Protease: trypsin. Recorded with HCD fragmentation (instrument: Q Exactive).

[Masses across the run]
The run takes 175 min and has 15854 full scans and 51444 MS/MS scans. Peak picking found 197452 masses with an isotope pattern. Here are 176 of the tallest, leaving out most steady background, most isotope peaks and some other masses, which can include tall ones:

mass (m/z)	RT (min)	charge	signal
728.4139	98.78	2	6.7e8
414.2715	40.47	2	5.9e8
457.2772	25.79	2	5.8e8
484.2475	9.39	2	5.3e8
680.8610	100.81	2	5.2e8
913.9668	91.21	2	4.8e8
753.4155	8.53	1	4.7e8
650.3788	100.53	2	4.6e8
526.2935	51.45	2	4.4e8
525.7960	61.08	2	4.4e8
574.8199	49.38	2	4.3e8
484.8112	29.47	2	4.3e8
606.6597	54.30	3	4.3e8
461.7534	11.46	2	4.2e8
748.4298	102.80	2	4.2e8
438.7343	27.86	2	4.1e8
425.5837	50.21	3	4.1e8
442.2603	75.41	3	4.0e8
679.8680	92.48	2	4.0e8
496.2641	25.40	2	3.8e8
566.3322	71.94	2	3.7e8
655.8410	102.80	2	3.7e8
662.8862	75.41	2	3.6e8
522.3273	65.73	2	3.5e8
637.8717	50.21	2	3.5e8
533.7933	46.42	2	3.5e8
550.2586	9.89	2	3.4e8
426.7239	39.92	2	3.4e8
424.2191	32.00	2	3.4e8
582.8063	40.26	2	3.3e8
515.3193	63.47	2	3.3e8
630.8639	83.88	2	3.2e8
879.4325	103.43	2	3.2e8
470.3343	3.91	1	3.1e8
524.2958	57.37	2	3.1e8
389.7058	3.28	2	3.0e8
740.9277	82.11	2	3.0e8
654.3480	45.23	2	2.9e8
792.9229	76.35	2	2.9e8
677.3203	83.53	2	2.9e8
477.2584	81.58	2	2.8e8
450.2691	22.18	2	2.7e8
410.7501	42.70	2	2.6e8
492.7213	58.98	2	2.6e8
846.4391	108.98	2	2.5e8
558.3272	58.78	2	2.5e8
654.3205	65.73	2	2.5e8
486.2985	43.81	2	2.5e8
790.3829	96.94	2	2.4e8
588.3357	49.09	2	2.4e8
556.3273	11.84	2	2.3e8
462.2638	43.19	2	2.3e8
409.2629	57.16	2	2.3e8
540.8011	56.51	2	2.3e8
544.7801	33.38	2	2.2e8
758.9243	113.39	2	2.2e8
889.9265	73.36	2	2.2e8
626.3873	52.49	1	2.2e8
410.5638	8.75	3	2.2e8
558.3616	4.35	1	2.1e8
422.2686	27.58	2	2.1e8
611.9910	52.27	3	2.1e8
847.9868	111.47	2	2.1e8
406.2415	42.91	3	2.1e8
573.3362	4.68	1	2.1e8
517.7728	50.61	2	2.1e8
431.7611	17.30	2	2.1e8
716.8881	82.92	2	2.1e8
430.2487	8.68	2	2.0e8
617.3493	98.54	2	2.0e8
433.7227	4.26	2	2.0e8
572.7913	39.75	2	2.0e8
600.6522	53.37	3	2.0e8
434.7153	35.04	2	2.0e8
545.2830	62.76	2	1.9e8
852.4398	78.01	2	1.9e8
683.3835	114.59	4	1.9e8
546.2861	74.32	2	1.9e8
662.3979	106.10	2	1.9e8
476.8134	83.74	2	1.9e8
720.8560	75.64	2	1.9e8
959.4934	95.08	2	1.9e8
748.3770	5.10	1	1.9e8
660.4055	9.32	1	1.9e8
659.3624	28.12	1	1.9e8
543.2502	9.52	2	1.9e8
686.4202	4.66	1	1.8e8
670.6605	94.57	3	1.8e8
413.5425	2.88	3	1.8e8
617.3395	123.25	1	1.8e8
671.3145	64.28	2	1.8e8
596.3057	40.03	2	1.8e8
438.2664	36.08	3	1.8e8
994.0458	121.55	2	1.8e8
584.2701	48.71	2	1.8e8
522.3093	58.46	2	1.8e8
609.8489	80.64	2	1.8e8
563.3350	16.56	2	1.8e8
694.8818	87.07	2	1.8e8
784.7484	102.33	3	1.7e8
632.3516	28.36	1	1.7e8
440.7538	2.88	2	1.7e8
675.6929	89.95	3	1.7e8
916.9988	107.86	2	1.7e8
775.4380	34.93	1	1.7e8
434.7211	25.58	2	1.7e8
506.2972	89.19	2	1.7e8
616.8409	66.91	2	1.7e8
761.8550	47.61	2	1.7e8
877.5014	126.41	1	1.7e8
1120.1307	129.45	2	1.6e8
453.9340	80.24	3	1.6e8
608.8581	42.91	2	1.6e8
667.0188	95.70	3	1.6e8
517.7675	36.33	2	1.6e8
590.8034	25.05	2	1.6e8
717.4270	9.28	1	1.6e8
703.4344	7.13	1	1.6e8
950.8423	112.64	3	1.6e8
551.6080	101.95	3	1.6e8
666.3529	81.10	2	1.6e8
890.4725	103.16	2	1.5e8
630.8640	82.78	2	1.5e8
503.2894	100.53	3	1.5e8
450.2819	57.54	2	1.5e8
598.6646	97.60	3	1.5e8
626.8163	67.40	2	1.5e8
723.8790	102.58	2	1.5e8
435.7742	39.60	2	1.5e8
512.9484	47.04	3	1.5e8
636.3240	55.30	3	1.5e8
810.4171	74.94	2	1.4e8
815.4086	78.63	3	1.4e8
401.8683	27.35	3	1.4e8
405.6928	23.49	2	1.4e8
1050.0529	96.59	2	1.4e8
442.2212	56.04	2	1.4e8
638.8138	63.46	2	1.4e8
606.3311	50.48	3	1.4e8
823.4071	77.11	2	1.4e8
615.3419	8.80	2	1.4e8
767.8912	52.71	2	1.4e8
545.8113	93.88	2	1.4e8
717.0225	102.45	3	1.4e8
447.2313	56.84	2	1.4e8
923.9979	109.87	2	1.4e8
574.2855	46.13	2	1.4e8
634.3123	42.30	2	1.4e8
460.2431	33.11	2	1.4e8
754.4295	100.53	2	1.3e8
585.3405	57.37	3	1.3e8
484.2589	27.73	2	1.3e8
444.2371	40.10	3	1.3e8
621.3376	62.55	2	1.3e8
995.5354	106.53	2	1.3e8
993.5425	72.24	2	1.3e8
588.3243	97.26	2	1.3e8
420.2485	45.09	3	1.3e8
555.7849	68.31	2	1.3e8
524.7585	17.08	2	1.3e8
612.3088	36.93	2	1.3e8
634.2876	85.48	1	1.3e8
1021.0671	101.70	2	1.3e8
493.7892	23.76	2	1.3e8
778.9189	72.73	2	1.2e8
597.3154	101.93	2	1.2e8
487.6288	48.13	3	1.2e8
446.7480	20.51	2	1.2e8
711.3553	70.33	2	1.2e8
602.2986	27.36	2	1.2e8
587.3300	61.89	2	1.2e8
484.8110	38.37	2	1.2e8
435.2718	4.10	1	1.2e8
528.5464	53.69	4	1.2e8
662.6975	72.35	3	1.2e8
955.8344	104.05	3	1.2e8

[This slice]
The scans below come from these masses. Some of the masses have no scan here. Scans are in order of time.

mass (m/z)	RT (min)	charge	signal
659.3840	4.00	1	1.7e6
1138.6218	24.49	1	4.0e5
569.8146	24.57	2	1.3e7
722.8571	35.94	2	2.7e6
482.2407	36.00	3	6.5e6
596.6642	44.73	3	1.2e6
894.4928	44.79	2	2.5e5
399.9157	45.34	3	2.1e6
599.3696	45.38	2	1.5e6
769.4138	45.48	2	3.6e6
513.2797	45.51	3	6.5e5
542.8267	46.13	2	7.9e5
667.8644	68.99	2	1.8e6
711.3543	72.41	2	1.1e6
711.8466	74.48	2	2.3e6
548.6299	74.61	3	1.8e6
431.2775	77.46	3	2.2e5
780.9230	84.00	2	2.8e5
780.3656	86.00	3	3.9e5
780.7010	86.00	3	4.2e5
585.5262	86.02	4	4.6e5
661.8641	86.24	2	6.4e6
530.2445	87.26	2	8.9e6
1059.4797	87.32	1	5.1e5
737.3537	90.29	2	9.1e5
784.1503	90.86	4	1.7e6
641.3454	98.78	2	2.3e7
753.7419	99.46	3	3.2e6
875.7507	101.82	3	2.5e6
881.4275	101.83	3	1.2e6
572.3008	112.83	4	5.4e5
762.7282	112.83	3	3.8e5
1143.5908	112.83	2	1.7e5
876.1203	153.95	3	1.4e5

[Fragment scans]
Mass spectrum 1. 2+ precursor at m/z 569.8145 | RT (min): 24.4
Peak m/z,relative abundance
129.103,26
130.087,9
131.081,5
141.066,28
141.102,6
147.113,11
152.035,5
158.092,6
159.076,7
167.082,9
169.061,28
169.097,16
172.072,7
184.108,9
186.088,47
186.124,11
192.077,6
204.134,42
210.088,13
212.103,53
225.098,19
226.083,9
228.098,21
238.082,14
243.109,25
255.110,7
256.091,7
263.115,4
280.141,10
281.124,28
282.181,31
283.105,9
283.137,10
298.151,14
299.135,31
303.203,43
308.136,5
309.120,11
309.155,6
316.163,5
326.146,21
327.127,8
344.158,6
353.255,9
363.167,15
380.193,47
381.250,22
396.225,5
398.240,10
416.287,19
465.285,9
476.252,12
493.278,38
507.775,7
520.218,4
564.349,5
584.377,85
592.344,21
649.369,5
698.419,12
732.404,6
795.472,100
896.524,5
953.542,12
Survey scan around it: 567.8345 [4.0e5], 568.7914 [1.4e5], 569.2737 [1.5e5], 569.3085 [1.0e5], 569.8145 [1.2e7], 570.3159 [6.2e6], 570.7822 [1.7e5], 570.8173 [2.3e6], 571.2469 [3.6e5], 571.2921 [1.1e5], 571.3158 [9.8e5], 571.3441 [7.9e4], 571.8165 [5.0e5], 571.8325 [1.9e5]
Suggested sequence: ANGTPNPAIVGK
ID confidence: 99%
Ion assignments:
129.103,y1-H2O+
130.087,y1-NH3+
131.081,internal GT-CO
141.066,internal GT-H2O
141.102,internal PA-CO
147.113,y1+
158.092,a2+
159.076,internal GT
169.061,b2-NH3+
169.097,internal PA
172.072,internal NG
184.108,internal PN-CO
186.088,b2+
186.124,y2-H2O+
204.134,y2+
212.103,internal PN
225.098,b3-H2O+
226.083,b3-NH3+
243.109,b3+
282.181,internal PAI
303.203,y3+
309.155,internal PNP
316.163,a4+
326.146,b4-H2O+
327.127,b4-NH3+
344.158,b4+
380.193,internal PNPA
381.250,internal PAIV
396.225,internal NPAI
398.240,y8++
416.287,y4+
493.278,internal PNPAI
584.377,y6+
592.344,internal PNPAIV
698.419,y7+
795.472,y8+
896.524,y9+
953.542,y10+

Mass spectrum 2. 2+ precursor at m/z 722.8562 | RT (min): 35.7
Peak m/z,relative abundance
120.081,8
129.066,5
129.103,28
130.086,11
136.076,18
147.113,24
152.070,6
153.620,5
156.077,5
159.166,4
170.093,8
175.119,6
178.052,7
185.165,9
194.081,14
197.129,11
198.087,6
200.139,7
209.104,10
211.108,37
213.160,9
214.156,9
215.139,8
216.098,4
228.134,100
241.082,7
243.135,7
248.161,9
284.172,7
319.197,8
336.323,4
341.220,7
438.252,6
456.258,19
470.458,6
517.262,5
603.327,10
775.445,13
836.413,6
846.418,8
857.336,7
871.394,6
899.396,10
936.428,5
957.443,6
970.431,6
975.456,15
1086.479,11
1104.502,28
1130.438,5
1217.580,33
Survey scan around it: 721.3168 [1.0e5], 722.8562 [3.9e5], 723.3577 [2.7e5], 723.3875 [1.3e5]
Suggested sequence: VQIEEENFHATK
ID confidence: 99%
Ion assignments:
120.081,imm. F
129.103,y1-H2O+
130.086,y1-NH3+
147.113,y1+
200.139,a2+
209.104,internal HA
211.108,b2-NH3+
215.139,internal IE-CO
228.134,b2+
243.135,internal IE
248.161,y2+
319.197,y3+
341.220,b3+
438.252,y4-H2O+
456.258,y4+
603.327,y5+
846.418,y7+
957.443,y8-H2O+
975.456,y8+
1086.479,y9-H2O+
1104.502,y9+
1217.580,y10+

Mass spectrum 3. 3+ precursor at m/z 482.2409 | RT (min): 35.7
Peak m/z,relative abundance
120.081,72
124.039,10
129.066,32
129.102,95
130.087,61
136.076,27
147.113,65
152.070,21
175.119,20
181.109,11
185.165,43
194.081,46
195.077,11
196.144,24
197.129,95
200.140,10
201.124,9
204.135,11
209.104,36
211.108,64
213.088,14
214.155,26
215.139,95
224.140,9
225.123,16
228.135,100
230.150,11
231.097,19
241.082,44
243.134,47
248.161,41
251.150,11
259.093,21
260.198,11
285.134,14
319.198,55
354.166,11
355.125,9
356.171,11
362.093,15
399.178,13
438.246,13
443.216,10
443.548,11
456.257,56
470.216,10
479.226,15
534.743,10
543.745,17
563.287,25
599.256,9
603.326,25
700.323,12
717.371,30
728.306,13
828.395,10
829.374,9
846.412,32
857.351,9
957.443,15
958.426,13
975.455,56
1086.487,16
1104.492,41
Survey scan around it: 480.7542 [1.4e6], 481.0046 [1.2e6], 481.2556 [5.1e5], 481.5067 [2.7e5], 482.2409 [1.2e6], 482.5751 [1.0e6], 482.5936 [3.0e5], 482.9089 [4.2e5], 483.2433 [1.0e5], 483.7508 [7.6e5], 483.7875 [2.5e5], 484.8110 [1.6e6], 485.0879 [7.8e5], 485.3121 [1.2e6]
The same neutral mass as scan 2, in a different charge state and at about the same time. Recurring here: scan 2's y1+, y2+, y3+, y4+, y5+, y7+, y8+ and y9+.
Suggested sequence: VQIEEENFHATK
ID confidence: 99%
Ion assignments:
120.081,imm. F
129.102,y1-H2O+
130.087,y1-NH3+
147.113,y1+
181.109,internal HA-CO
200.140,a2+
209.104,internal HA
211.108,b2-NH3+
215.139,internal IE-CO
225.123,internal IE-H2O
228.135,b2+
230.150,y2-H2O+
231.097,internal EE-CO
241.082,internal EE-H2O
243.134,internal IE
248.161,y2+
259.093,internal EE
285.134,internal FH
319.198,y3+
356.171,internal FHA
399.178,internal NFH
438.246,y4-H2O+
456.257,y4+
470.216,internal NFHA
479.226,y8-H2O++
543.745,y9-H2O++
603.326,y5+
717.371,y6+
828.395,y7-H2O+
846.412,y7+
957.443,y8-H2O+
958.426,y8-NH3+
975.455,y8+
1086.487,y9-H2O+
1104.492,y9+

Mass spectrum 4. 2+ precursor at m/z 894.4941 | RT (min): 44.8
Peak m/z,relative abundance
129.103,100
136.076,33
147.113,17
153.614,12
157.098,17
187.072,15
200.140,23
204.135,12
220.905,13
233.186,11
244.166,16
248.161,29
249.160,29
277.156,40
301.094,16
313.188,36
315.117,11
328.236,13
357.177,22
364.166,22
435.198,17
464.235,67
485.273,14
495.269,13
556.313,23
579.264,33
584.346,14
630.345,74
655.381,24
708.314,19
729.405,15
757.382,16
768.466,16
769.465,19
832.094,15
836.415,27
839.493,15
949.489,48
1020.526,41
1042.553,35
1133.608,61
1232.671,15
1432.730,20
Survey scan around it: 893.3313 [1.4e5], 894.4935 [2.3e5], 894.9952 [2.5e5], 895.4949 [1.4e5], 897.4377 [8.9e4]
Suggested sequence: AKGVEAVLAIKEN[Deamidated]SETK
ID confidence: 99%
Ion assignments:
129.103,y1-H2O+
147.113,y1+
157.098,internal GV
200.140,b2+
248.161,y2+
357.177,internal GVEA
464.235,y4+
485.273,b5+
556.313,b6+
579.264,y5+
655.381,b7+
708.314,y6+
768.466,b8+
836.415,y7+
839.493,b9+
949.489,y8+
1020.526,y9+
1133.608,y10+
1232.671,y11+

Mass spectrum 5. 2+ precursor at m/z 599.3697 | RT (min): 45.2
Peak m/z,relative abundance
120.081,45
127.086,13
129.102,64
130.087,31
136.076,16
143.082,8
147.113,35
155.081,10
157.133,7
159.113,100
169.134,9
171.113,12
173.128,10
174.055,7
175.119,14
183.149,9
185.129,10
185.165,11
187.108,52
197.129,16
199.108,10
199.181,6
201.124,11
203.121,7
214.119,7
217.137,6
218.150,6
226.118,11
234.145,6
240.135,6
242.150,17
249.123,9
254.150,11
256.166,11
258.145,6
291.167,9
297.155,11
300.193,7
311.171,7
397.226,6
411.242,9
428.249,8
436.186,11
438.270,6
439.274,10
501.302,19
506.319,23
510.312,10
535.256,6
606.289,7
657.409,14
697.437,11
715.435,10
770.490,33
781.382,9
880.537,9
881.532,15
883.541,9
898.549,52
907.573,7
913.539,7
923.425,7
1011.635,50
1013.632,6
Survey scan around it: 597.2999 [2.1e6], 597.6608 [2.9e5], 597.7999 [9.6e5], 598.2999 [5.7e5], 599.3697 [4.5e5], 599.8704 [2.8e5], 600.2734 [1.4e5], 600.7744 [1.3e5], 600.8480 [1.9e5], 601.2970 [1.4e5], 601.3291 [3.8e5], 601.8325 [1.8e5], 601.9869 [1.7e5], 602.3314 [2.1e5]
Suggested sequence: SVIQLRPLGSK
ID confidence: 99%
Ion assignments:
129.102,y1-H2O+
130.087,y1-NH3+
147.113,y1+
159.113,a2+
171.113,internal LG
187.108,b2+
234.145,y2+
240.135,internal LGS-H2O
242.150,y5-H2O++
258.145,internal LGS
291.167,y3+
300.193,b3+
428.249,b4+
501.302,y5+
506.319,y9++
657.409,y6+
697.437,b6+
770.490,y7+
880.537,y8-H2O+
898.549,y8+
907.573,b8+
1011.635,y9+

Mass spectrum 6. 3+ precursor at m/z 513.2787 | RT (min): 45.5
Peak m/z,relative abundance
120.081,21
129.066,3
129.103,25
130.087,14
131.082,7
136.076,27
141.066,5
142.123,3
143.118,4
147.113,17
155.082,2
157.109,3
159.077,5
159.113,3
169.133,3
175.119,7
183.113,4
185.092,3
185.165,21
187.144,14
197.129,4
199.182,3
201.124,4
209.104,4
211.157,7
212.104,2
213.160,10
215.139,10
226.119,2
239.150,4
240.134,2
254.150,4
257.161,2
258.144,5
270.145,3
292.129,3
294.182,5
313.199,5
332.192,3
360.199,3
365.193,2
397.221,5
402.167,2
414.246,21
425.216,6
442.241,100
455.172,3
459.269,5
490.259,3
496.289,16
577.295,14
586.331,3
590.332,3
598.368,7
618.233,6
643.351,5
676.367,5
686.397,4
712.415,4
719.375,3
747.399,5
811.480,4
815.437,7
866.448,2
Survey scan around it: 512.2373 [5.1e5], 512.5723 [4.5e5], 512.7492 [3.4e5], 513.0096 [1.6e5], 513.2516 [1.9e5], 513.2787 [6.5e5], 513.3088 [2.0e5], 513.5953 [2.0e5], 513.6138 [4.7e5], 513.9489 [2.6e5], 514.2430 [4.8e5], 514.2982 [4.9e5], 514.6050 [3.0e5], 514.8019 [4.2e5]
Suggested sequence: VIVSTYQAVSGTGQK
ID confidence: 99%
Ion assignments:
129.103,y1-H2O+
130.087,y1-NH3+
136.076,imm. Y
147.113,y1+
185.165,a2+
213.160,b2+
257.161,y2-H2O+
258.144,y2-NH3+
332.192,y3+
490.259,y5+
577.295,y6+
676.367,y7+
747.399,y8+

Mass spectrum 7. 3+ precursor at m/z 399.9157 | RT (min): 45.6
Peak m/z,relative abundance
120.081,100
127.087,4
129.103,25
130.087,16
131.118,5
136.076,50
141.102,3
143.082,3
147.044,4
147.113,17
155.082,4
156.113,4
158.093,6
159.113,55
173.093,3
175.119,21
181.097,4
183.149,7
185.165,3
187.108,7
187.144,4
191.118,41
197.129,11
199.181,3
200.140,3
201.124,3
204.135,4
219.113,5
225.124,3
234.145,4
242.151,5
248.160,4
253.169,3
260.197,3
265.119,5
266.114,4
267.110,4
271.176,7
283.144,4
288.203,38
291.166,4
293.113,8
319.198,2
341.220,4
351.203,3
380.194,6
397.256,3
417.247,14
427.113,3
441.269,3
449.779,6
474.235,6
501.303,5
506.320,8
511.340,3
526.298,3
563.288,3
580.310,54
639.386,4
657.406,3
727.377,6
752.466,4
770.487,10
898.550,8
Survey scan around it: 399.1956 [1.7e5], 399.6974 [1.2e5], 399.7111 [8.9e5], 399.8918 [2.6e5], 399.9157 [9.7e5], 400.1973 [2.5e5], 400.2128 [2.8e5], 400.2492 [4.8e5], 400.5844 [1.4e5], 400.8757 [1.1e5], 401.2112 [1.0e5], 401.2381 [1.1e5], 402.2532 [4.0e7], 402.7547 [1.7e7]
The same neutral mass as scan 5, at another charge and at about the same time. The peaks in common include scan 5's y1+, y2+, y3+, y5+, y6+, y7+, y8+ and y9++.
Suggested sequence: SVIQLRPLGSK
ID confidence: 99%
Ion assignments:
129.103,y1-H2O+
130.087,y1-NH3+
147.113,y1+
159.113,a2+
187.108,b2+
234.145,y2+
242.151,y5-H2O++
291.166,y3+
341.220,internal VIQ
441.269,y8-NH3++
449.779,y8++
501.303,y5+
506.320,y9++
511.340,internal IQLR
657.406,y6+
770.487,y7+
898.550,y8+

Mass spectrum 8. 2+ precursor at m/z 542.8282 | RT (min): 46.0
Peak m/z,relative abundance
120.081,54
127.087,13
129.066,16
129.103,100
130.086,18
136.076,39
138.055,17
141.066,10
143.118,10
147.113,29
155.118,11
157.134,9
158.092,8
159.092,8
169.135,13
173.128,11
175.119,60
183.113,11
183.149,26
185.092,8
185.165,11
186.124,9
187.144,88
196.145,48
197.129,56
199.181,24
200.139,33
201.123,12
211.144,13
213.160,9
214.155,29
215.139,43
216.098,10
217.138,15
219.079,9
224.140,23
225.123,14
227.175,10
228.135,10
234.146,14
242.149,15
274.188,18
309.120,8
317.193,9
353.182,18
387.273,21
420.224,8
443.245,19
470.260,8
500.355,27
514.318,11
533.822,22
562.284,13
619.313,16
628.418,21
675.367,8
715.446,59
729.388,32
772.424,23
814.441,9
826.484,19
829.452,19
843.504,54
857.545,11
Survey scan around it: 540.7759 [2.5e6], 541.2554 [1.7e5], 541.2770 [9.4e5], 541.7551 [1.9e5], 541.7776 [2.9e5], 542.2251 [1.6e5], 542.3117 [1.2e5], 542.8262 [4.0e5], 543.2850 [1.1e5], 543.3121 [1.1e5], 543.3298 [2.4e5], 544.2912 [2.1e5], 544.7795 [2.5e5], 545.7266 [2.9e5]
Suggested sequence: QLQSQLLVR
ID confidence: 99%
Ion assignments:
158.092,y1-NH3+
175.119,y1+
214.155,a2+
224.140,b2-H2O+
225.123,b2-NH3+
242.149,b2+
274.188,y2+
353.182,b3-NH3+
387.273,y3+
500.355,y4+
533.822,precursor-H2O++
628.418,y5+
715.446,y6+
826.484,y7-NH3+
843.504,y7+

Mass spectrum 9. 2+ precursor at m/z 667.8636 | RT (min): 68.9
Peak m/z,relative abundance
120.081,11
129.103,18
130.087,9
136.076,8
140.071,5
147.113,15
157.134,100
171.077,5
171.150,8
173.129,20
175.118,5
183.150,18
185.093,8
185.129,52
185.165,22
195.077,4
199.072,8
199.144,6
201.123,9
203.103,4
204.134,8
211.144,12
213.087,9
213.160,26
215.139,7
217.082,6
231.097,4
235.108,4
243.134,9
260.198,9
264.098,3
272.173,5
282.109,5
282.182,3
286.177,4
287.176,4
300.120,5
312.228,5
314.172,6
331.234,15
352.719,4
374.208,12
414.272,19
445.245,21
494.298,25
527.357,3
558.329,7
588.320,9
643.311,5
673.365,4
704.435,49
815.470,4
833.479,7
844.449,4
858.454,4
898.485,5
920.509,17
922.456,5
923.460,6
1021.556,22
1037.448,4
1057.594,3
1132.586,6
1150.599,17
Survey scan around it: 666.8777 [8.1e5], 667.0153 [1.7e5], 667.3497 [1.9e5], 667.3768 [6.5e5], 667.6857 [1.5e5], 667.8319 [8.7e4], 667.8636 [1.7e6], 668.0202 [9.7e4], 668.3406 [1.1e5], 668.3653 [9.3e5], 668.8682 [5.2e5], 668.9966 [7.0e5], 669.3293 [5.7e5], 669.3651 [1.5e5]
Suggested sequence: ALETSEPIYALK
ID confidence: 99%
Ion assignments:
129.103,y1-H2O+
130.087,y1-NH3+
136.076,imm. Y
147.113,y1+
157.134,a2+
183.150,internal PI-CO
185.129,b2+
199.072,internal SE-H2O
203.103,internal ET-CO
211.144,internal PI
213.087,internal ET-H2O
215.139,internal LE-CO
217.082,internal SE
231.097,internal ET
235.108,internal YA
243.134,internal LE
260.198,y2+
286.177,a3+
314.172,b3+
331.234,y3+
352.719,y6++
374.208,internal PIY
445.245,internal PIYA
494.298,y4+
558.329,internal PIYAL
704.435,y6+
815.470,y7-H2O+
833.479,y7+
920.509,y8+
1021.556,y9+
1132.586,y10-H2O+
1150.599,y10+

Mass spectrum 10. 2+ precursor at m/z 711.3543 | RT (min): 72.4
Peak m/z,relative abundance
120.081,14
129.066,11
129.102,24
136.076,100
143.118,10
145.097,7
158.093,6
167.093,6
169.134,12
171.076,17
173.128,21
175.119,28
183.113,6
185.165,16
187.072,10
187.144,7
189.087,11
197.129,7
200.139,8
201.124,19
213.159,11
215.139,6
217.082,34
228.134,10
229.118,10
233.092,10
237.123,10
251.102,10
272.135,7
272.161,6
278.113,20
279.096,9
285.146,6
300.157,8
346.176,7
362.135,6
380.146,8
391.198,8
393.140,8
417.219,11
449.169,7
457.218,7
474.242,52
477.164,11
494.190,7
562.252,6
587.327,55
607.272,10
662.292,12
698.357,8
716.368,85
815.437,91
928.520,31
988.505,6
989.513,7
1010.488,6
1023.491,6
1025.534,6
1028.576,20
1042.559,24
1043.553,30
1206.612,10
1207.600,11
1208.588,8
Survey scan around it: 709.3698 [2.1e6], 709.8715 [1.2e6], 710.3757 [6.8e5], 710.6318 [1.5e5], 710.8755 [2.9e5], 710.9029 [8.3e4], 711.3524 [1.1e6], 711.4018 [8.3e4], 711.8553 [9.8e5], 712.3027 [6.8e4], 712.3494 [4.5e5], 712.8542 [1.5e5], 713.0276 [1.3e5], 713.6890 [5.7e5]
Suggested sequence: TDYNLVELGGANR
ID confidence: 99%
Ion assignments:
129.066,internal GA
136.076,imm. Y
158.093,y1-NH3+
175.119,y1+
185.165,internal LV-CO
189.087,a2+
200.139,internal NL-CO
201.124,internal VE-CO
213.159,internal LV
217.082,b2+
228.134,internal NL
229.118,internal VE
251.102,internal DY-CO
272.135,y2-NH3+
278.113,internal YN
279.096,internal DY
300.157,internal ELG
362.135,b3-H2O+
380.146,b3+
391.198,internal YNL
393.140,internal DYN
417.219,y4+
457.218,y5-NH3+
474.242,y5+
477.164,b4-NH3+
494.190,b4+
587.327,y6+
607.272,b5+
698.357,y7-H2O+
716.368,y7+
815.437,y8+
928.520,y9+
1025.534,y10-NH3+
1042.559,y10+
1043.553,y10+ isotope

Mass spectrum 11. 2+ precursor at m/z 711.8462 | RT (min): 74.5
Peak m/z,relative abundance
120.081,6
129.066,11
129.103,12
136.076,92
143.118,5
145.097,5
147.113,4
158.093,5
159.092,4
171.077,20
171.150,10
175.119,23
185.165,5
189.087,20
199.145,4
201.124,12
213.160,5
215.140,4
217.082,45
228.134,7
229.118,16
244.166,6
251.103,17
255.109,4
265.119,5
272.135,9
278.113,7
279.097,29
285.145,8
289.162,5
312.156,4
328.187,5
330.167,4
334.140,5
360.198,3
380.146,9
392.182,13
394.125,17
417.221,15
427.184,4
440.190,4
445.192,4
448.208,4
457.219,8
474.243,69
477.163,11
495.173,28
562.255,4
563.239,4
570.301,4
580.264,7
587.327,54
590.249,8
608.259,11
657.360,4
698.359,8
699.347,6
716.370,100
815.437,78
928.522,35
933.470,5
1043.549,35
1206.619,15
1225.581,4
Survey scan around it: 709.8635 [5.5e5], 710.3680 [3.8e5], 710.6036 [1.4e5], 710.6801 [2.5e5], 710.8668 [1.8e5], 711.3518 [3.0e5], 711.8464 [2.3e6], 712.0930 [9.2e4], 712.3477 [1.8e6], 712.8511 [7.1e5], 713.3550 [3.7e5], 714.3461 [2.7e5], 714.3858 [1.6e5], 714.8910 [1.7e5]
Compared with scan 10, this peptide measures about 0.98 Da heavier. Recurring here: scan 10's b3+, y1+, y4+, y5+, y6+, y7+, y8+ and y9+. Moved by the same mass: that scan's b4+ to 495.173, b5+ to 608.259, y10+ to 1043.549.
Suggested sequence: TDYN[Deamidated]LVELGGANR
ID confidence: 99%
Ion assignments:
129.066,internal GA
136.076,imm. Y
158.093,y1-NH3+
175.119,y1+
185.165,internal LV-CO
189.087,a2+
201.124,internal N[Deamidated]L-CO
213.160,internal LV
217.082,b2+
228.134,internal LGG
229.118,internal N[Deamidated]L
251.103,internal DY-CO
272.135,y2-NH3+
279.097,internal DY
289.162,y2+
328.187,internal N[Deamidated]LV
360.198,y3+
380.146,b3+
392.182,internal YN[Deamidated]L
394.125,internal DYN[Deamidated]
417.221,y4+
457.219,y5-NH3+
474.243,y5+
477.163,b4-H2O+
495.173,b4+
570.301,y6-NH3+
580.264,a5+
587.327,y6+
590.249,b5-H2O+
608.259,b5+
698.359,y7-H2O+
699.347,y7-NH3+
716.370,y7+
815.437,y8+
928.522,y9+
1043.549,y10+
1206.619,y11+

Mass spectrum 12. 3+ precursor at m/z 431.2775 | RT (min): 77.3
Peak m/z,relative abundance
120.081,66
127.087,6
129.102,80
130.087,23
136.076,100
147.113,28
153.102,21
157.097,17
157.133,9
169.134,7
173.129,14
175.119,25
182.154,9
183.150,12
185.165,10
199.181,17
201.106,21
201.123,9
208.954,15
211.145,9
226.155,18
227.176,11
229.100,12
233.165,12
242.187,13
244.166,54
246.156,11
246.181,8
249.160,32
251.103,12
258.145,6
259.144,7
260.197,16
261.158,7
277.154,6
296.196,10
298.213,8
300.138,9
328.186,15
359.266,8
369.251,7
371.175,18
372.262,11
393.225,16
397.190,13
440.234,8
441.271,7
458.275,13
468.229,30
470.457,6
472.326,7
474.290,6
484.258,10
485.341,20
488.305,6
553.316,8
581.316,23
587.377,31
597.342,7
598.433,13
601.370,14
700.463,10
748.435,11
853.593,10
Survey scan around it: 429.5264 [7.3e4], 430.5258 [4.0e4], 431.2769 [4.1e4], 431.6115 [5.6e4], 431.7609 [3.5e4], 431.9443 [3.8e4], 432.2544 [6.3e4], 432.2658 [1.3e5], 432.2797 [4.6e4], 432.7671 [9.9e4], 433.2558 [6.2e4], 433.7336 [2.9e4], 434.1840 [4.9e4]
Suggested sequence: IPPMAAIILKPK
ID confidence: 99%
Ion assignments:
129.102,y1-H2O+
130.087,y1-NH3+
147.113,y1+
183.150,a2+
211.145,b2+
226.155,y2-H2O+
244.166,y2+
372.262,y3+
485.341,y4+
553.316,a6+
581.316,b6+
598.433,y5+
853.593,y8+

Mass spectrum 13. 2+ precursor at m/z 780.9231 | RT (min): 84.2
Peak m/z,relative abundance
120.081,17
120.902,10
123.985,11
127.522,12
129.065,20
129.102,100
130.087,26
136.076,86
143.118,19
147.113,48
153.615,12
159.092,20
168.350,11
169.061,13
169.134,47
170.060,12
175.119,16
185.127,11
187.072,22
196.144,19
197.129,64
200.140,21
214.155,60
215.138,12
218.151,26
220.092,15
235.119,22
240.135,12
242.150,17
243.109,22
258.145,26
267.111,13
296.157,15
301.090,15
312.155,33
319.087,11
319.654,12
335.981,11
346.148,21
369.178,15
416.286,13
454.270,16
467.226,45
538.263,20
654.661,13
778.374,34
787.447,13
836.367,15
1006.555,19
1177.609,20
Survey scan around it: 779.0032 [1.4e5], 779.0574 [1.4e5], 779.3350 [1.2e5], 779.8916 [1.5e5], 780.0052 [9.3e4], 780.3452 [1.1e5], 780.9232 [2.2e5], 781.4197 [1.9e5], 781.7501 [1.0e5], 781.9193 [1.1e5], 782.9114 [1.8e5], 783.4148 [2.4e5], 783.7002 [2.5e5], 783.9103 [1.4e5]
Suggested sequence: no reliable match

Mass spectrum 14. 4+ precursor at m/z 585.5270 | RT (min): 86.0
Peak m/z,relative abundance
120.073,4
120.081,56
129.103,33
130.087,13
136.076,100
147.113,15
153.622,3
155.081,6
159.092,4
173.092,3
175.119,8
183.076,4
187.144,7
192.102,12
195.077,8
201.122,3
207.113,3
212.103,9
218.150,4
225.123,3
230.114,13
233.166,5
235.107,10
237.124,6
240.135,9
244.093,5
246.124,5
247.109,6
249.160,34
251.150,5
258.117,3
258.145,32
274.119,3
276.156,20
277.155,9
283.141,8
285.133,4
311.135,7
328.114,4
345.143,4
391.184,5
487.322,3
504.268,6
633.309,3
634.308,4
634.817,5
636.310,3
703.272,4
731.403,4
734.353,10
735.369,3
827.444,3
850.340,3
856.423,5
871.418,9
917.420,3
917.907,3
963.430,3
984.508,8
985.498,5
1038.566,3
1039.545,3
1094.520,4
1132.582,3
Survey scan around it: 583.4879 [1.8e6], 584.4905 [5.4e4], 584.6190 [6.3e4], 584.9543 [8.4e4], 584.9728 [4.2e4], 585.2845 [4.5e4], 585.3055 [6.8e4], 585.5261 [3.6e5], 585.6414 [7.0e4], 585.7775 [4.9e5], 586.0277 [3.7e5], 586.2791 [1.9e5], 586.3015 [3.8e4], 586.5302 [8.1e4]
Suggested sequence: LYTQDFSSEHFIHTELDEK
ID confidence: 99%
Ion assignments:
120.081,imm. F
129.103,y1-H2O+
130.087,y1-NH3+
136.076,imm. Y
147.113,y1+
207.113,internal FS-CO
212.103,internal TQ-H2O
230.114,internal TQ
235.107,internal FS
244.093,internal QD
249.160,a2+
251.150,internal IH
258.145,y2-H2O+
276.156,y2+
277.155,b2+
285.133,internal HF
345.143,internal TQD
391.184,y3+
504.268,y4+
633.309,y5+
634.817,y10++
734.353,y6+
871.418,y7+
917.420,y15++
984.508,y8+

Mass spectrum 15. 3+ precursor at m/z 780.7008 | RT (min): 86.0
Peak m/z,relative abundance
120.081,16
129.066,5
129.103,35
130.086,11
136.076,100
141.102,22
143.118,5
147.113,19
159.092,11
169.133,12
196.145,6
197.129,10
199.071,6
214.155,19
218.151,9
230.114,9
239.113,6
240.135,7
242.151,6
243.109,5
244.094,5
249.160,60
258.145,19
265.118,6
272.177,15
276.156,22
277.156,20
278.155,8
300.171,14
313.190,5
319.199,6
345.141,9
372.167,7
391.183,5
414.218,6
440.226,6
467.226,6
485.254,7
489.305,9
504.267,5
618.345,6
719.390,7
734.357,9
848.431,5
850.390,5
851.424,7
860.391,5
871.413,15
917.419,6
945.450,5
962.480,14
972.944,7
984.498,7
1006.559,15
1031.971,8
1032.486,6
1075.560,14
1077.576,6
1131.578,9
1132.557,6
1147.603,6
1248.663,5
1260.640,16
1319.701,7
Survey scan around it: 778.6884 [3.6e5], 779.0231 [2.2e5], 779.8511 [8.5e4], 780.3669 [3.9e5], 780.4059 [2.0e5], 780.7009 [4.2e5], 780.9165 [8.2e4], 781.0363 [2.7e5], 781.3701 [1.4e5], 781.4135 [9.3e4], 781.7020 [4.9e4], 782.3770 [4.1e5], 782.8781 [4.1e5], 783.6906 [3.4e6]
Suggested sequence: LYTQDFSSEHFIHTELDEK isolated at M+1
ID confidence: 99%
Ion assignments:
120.081,imm. F
129.103,y1-H2O+
130.086,y1-NH3+
136.076,imm. Y
147.113,y1+
230.114,internal TQ
239.113,internal HT
244.094,internal QD
249.160,a2+
258.145,y2-H2O+
265.118,internal YT
276.156,y2+
277.156,b2+
345.141,internal TQD
391.183,y3+
504.267,y4+
734.357,y6+
871.413,y7+
917.419,y15++
972.944,y16-NH3++
984.498,y8+
1031.971,y17++
1131.578,y9+

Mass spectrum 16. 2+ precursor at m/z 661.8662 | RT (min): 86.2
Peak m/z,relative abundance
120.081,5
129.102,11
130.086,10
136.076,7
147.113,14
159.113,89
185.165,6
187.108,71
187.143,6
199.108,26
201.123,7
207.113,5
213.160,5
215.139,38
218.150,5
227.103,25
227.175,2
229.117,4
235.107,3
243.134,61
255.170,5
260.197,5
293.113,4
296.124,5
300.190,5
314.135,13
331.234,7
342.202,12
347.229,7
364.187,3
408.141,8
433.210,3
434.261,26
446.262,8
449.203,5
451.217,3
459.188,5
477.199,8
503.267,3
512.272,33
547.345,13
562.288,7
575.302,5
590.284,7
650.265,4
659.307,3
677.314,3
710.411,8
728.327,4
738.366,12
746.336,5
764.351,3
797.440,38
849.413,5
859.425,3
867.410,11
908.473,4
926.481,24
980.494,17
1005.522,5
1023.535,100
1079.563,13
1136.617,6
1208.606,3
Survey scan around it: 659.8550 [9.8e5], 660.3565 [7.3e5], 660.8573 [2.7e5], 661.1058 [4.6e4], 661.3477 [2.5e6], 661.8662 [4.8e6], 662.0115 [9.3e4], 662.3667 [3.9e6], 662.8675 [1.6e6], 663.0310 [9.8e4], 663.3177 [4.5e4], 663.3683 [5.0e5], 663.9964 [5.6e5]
Suggested sequence: SVIPESYISSLK
ID confidence: 99%
Ion assignments:
129.102,y1-H2O+
130.086,y1-NH3+
136.076,imm. Y
147.113,y1+
159.113,a2+
185.165,internal VI-CO
187.108,b2+
199.108,internal PE-CO
201.123,internal IS
213.160,internal VI
227.103,internal PE
260.197,y2+
296.124,internal PES-H2O
300.190,b3+
314.135,internal PES
347.229,y3+
364.187,internal SYI
434.261,y4+
451.217,internal SYIS
477.199,internal PESY
503.267,y9-H2O++
512.272,y9++
547.345,y5+
590.284,internal PESYI
677.314,internal PESYIS
710.411,y6+
797.440,y7+
908.473,y8-H2O+
926.481,y8+
1005.522,y9-H2O+
1023.535,y9+
1136.617,y10+
Another precursor seems to contribute: IEVLEYEDLAK, charge 2, m/z 661.35; its peaks: y2+ 218.150, b2+ 243.134, y3+ 331.234, b3+ 342.202, y4+ 446.262, y5+ 575.302, y6+ 738.366, y7+ 867.410, y8+ 980.494, y9+ 1079.563, y10+ 1208.606

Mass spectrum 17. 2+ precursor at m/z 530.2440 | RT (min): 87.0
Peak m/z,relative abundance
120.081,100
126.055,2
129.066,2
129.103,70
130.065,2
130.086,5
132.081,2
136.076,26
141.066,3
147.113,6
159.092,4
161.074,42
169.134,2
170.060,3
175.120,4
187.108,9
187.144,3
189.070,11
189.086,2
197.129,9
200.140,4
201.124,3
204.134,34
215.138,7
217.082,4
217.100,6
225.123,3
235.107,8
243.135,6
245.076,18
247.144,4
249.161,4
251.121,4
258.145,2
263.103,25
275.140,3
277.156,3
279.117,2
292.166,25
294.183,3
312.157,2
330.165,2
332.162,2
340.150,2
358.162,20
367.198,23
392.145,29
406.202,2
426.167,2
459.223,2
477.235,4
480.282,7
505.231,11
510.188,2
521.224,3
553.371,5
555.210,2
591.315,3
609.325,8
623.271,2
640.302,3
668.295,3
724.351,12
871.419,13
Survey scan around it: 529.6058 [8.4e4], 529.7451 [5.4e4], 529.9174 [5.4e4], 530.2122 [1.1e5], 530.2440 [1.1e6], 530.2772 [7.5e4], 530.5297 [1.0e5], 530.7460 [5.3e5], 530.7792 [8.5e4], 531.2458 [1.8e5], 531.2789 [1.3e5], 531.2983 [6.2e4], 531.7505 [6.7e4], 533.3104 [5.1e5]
Suggested sequence: GMFDELYKG
ID confidence: 99%
Ion assignments:
120.081,imm. F
136.076,imm. Y
161.074,a2+
187.108,y2-NH3+
189.070,b2+
204.134,y2+
215.138,internal EL-CO
217.082,internal DE-CO
225.123,internal EL-H2O
235.107,internal FD-CO
243.135,internal EL
245.076,internal DE
249.161,internal LY-CO
251.121,internal MF-CO
263.103,internal FD
277.156,internal LY
279.117,internal MF
292.166,internal YK
340.150,internal DEL-H2O
358.162,internal DEL
367.198,y3+
392.145,internal FDE
480.282,y4+
505.231,internal FDEL
521.224,internal DELY
591.315,y5-H2O+
609.325,y5+
724.351,y6+
871.419,y7+

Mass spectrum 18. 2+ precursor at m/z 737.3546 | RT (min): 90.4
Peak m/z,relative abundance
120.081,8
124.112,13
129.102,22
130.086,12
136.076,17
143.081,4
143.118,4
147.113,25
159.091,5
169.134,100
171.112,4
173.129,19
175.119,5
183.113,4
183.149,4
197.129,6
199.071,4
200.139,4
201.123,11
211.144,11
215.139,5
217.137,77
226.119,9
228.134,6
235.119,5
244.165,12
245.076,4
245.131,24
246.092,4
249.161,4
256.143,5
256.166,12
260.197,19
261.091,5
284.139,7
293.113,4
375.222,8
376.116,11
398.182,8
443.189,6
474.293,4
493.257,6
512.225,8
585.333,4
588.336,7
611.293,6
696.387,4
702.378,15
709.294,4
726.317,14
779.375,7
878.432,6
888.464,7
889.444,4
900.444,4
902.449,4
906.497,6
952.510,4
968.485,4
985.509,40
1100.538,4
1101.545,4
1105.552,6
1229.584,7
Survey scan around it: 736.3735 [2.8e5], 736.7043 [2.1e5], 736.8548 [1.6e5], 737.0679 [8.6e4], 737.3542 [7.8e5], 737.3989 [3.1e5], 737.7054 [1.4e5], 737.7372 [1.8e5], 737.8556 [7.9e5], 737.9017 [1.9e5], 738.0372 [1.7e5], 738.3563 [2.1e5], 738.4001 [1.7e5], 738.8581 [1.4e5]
Suggested sequence: LMEDPWNNVDIK
ID confidence: 99%
Ion assignments:
129.102,y1-H2O+
130.086,y1-NH3+
147.113,y1+
159.091,imm. W
217.137,a2+
245.131,b2+
260.197,y2+
375.222,y3+
376.116,internal MED
398.182,internal PWN
443.189,internal NNVD
474.293,y4+
493.257,y8++
512.225,internal PWNN
588.336,y5+
611.293,internal PWNNV
702.378,y6+
726.317,internal PWNNVD
888.464,y7+
968.485,y8-NH3+
985.509,y8+
1100.538,y9+
1101.545,y9+ isotope
1229.584,y10+

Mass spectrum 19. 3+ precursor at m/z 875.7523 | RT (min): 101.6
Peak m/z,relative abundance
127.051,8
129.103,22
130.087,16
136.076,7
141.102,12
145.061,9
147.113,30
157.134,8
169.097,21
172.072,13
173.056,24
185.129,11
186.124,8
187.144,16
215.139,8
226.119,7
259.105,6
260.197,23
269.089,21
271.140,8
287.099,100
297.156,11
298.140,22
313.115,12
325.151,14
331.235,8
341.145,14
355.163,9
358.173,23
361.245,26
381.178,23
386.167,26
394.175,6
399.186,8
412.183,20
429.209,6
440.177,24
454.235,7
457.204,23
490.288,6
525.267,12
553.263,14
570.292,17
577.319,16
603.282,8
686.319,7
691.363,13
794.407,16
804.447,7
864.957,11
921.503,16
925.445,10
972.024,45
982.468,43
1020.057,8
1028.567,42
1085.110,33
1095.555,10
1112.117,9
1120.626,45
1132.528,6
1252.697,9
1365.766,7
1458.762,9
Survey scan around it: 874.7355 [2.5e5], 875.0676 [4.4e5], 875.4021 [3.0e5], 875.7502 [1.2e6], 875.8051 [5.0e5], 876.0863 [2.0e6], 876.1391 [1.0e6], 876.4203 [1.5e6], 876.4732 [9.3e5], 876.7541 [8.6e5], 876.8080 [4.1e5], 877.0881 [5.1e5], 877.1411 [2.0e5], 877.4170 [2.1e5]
Suggested sequence: VTMDGATIEEAPAEIIGMGNYEAIK isolated at M+2
ID confidence: 90%
Ion assignments:
129.103,y1-H2O+
130.087,y1-NH3+
136.076,imm. Y
147.113,y1+
260.197,y2+
331.235,y3+
794.407,y7+
925.445,y8+
982.468,y9+
1095.555,y10+

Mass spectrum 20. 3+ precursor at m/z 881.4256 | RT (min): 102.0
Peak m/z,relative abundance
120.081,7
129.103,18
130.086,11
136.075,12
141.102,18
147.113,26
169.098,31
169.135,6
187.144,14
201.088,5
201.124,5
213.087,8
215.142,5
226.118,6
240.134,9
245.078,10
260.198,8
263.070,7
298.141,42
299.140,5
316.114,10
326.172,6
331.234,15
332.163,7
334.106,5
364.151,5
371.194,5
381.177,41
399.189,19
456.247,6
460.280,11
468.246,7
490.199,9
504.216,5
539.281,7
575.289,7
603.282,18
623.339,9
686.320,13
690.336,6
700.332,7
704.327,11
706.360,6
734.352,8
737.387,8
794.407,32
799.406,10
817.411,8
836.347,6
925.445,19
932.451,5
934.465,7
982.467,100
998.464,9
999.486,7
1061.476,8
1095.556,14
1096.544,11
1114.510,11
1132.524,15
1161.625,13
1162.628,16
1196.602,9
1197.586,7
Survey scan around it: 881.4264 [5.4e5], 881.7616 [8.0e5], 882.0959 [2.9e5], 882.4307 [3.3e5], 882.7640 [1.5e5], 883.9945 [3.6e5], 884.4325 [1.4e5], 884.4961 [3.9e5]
Suggested sequence: VTM[Oxidation]DGATIEEAPAEIIGMGNYEAIK isolated at M+3
ID confidence: 75%
Not ruled out: VTMDGATIEEAP[Oxidation]AEIIGMGNYEAIK isolated at M+3 [10%]
Ion assignments under the best match:
129.103,y1-H2O+
130.086,y1-NH3+
136.075,imm. Y
147.113,y1+
201.124,b2+
240.134,internal APA
260.198,y2+
298.141,internal EAP
331.234,y3+
364.151,internal YEA
399.189,b4-CH4SO+
460.280,y4+
539.281,y10-H2O++
623.339,y5+
737.387,y6+
794.407,y7+
925.445,y8+
982.467,y9+
1095.556,y10+

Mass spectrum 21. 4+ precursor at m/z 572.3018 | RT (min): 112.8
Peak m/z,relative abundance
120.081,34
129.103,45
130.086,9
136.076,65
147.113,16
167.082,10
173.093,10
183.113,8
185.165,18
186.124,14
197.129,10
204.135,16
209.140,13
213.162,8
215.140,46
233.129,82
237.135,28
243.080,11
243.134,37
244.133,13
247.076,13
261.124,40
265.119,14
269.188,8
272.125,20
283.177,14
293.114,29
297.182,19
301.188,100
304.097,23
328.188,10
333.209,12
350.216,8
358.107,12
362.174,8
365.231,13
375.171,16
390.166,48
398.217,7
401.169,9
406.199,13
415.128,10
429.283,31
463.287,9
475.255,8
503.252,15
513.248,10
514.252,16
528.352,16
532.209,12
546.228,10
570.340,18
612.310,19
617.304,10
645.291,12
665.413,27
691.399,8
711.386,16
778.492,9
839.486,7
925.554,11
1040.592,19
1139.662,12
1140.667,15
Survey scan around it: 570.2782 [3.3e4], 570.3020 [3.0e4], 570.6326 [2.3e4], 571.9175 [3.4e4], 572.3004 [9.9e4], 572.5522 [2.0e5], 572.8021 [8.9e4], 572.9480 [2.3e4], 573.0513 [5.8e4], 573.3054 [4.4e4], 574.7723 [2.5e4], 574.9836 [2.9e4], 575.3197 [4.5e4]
Suggested sequence: IEMDGVPYEIVDFLHVKPGK
ID confidence: 99%
Ion assignments:
120.081,imm. F
129.103,y1-H2O+
130.086,y1-NH3+
136.076,imm. Y
147.113,y1+
185.165,internal IV-CO
186.124,y2-H2O+
197.129,internal VP
204.135,y2+
209.140,internal HV-CO
213.162,internal IV
215.140,a2+
233.129,internal PY-CO
237.135,internal HV
243.134,b2+
247.076,internal MD
261.124,internal PY
265.119,internal YE-CO
272.125,internal DGV
283.177,y3-H2O+
293.114,internal YE
301.188,y3+
304.097,internal MDG
328.188,internal IVD
333.209,y6++
362.174,internal VDF
365.231,internal HVK
390.166,internal PYE
406.199,internal YEI
429.283,y4+
463.287,y8++
475.255,internal IVDF
503.252,internal PYEI
513.248,internal DFLH
528.352,y5+
546.228,b5+
570.340,y10++
645.291,b6+
665.413,y6+
691.399,y12++
778.492,y7+
925.554,y8+
1040.592,y9+
1139.662,y10+
1140.667,y10+ isotope

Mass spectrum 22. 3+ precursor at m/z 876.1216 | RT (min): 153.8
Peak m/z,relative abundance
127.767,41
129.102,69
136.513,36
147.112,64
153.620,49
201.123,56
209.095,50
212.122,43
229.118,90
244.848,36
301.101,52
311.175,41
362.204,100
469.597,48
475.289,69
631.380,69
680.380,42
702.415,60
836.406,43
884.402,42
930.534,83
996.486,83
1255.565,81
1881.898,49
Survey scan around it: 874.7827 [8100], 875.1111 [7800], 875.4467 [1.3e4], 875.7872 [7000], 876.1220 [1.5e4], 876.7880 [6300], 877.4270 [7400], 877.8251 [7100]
Suggested sequence: no peptide assigned

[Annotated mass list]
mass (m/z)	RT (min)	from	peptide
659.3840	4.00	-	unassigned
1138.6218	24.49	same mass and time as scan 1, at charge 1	ANGTPNPAIVGK
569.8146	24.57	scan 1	ANGTPNPAIVGK
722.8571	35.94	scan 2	VQIEEENFHATK
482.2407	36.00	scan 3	VQIEEENFHATK
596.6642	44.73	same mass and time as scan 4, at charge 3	AKGVEAVLAIKEN[Deamidated]SETK
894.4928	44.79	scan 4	AKGVEAVLAIKEN[Deamidated]SETK
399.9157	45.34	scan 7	SVIQLRPLGSK
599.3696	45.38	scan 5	SVIQLRPLGSK
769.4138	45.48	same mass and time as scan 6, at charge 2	VIVSTYQAVSGTGQK
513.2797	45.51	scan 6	VIVSTYQAVSGTGQK
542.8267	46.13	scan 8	QLQSQLLVR
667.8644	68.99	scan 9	ALETSEPIYALK
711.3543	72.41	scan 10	TDYNLVELGGANR
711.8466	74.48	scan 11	TDYN[Deamidated]LVELGGANR
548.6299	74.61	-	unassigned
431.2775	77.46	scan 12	IPPMAAIILKPK
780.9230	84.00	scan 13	unassigned
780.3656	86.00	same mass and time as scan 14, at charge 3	LYTQDFSSEHFIHTELDEK
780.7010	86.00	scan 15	LYTQDFSSEHFIHTELDEK isolated at M+1
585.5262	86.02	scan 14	LYTQDFSSEHFIHTELDEK
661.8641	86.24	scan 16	SVIPESYISSLK
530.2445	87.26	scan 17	GMFDELYKG
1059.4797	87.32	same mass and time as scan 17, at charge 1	GMFDELYKG
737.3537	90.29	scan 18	LMEDPWNNVDIK
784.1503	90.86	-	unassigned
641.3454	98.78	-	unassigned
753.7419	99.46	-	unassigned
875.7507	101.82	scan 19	VTMDGATIEEAPAEIIGMGNYEAIK isolated at M+2
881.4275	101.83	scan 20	VTM[Oxidation]DGATIEEAPAEIIGMGNYEAIK isolated at M+3 (site uncertain)
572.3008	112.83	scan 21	IEMDGVPYEIVDFLHVKPGK
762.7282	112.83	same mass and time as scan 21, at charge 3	IEMDGVPYEIVDFLHVKPGK
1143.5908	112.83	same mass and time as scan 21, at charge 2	IEMDGVPYEIVDFLHVKPGK
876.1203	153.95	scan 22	unassigned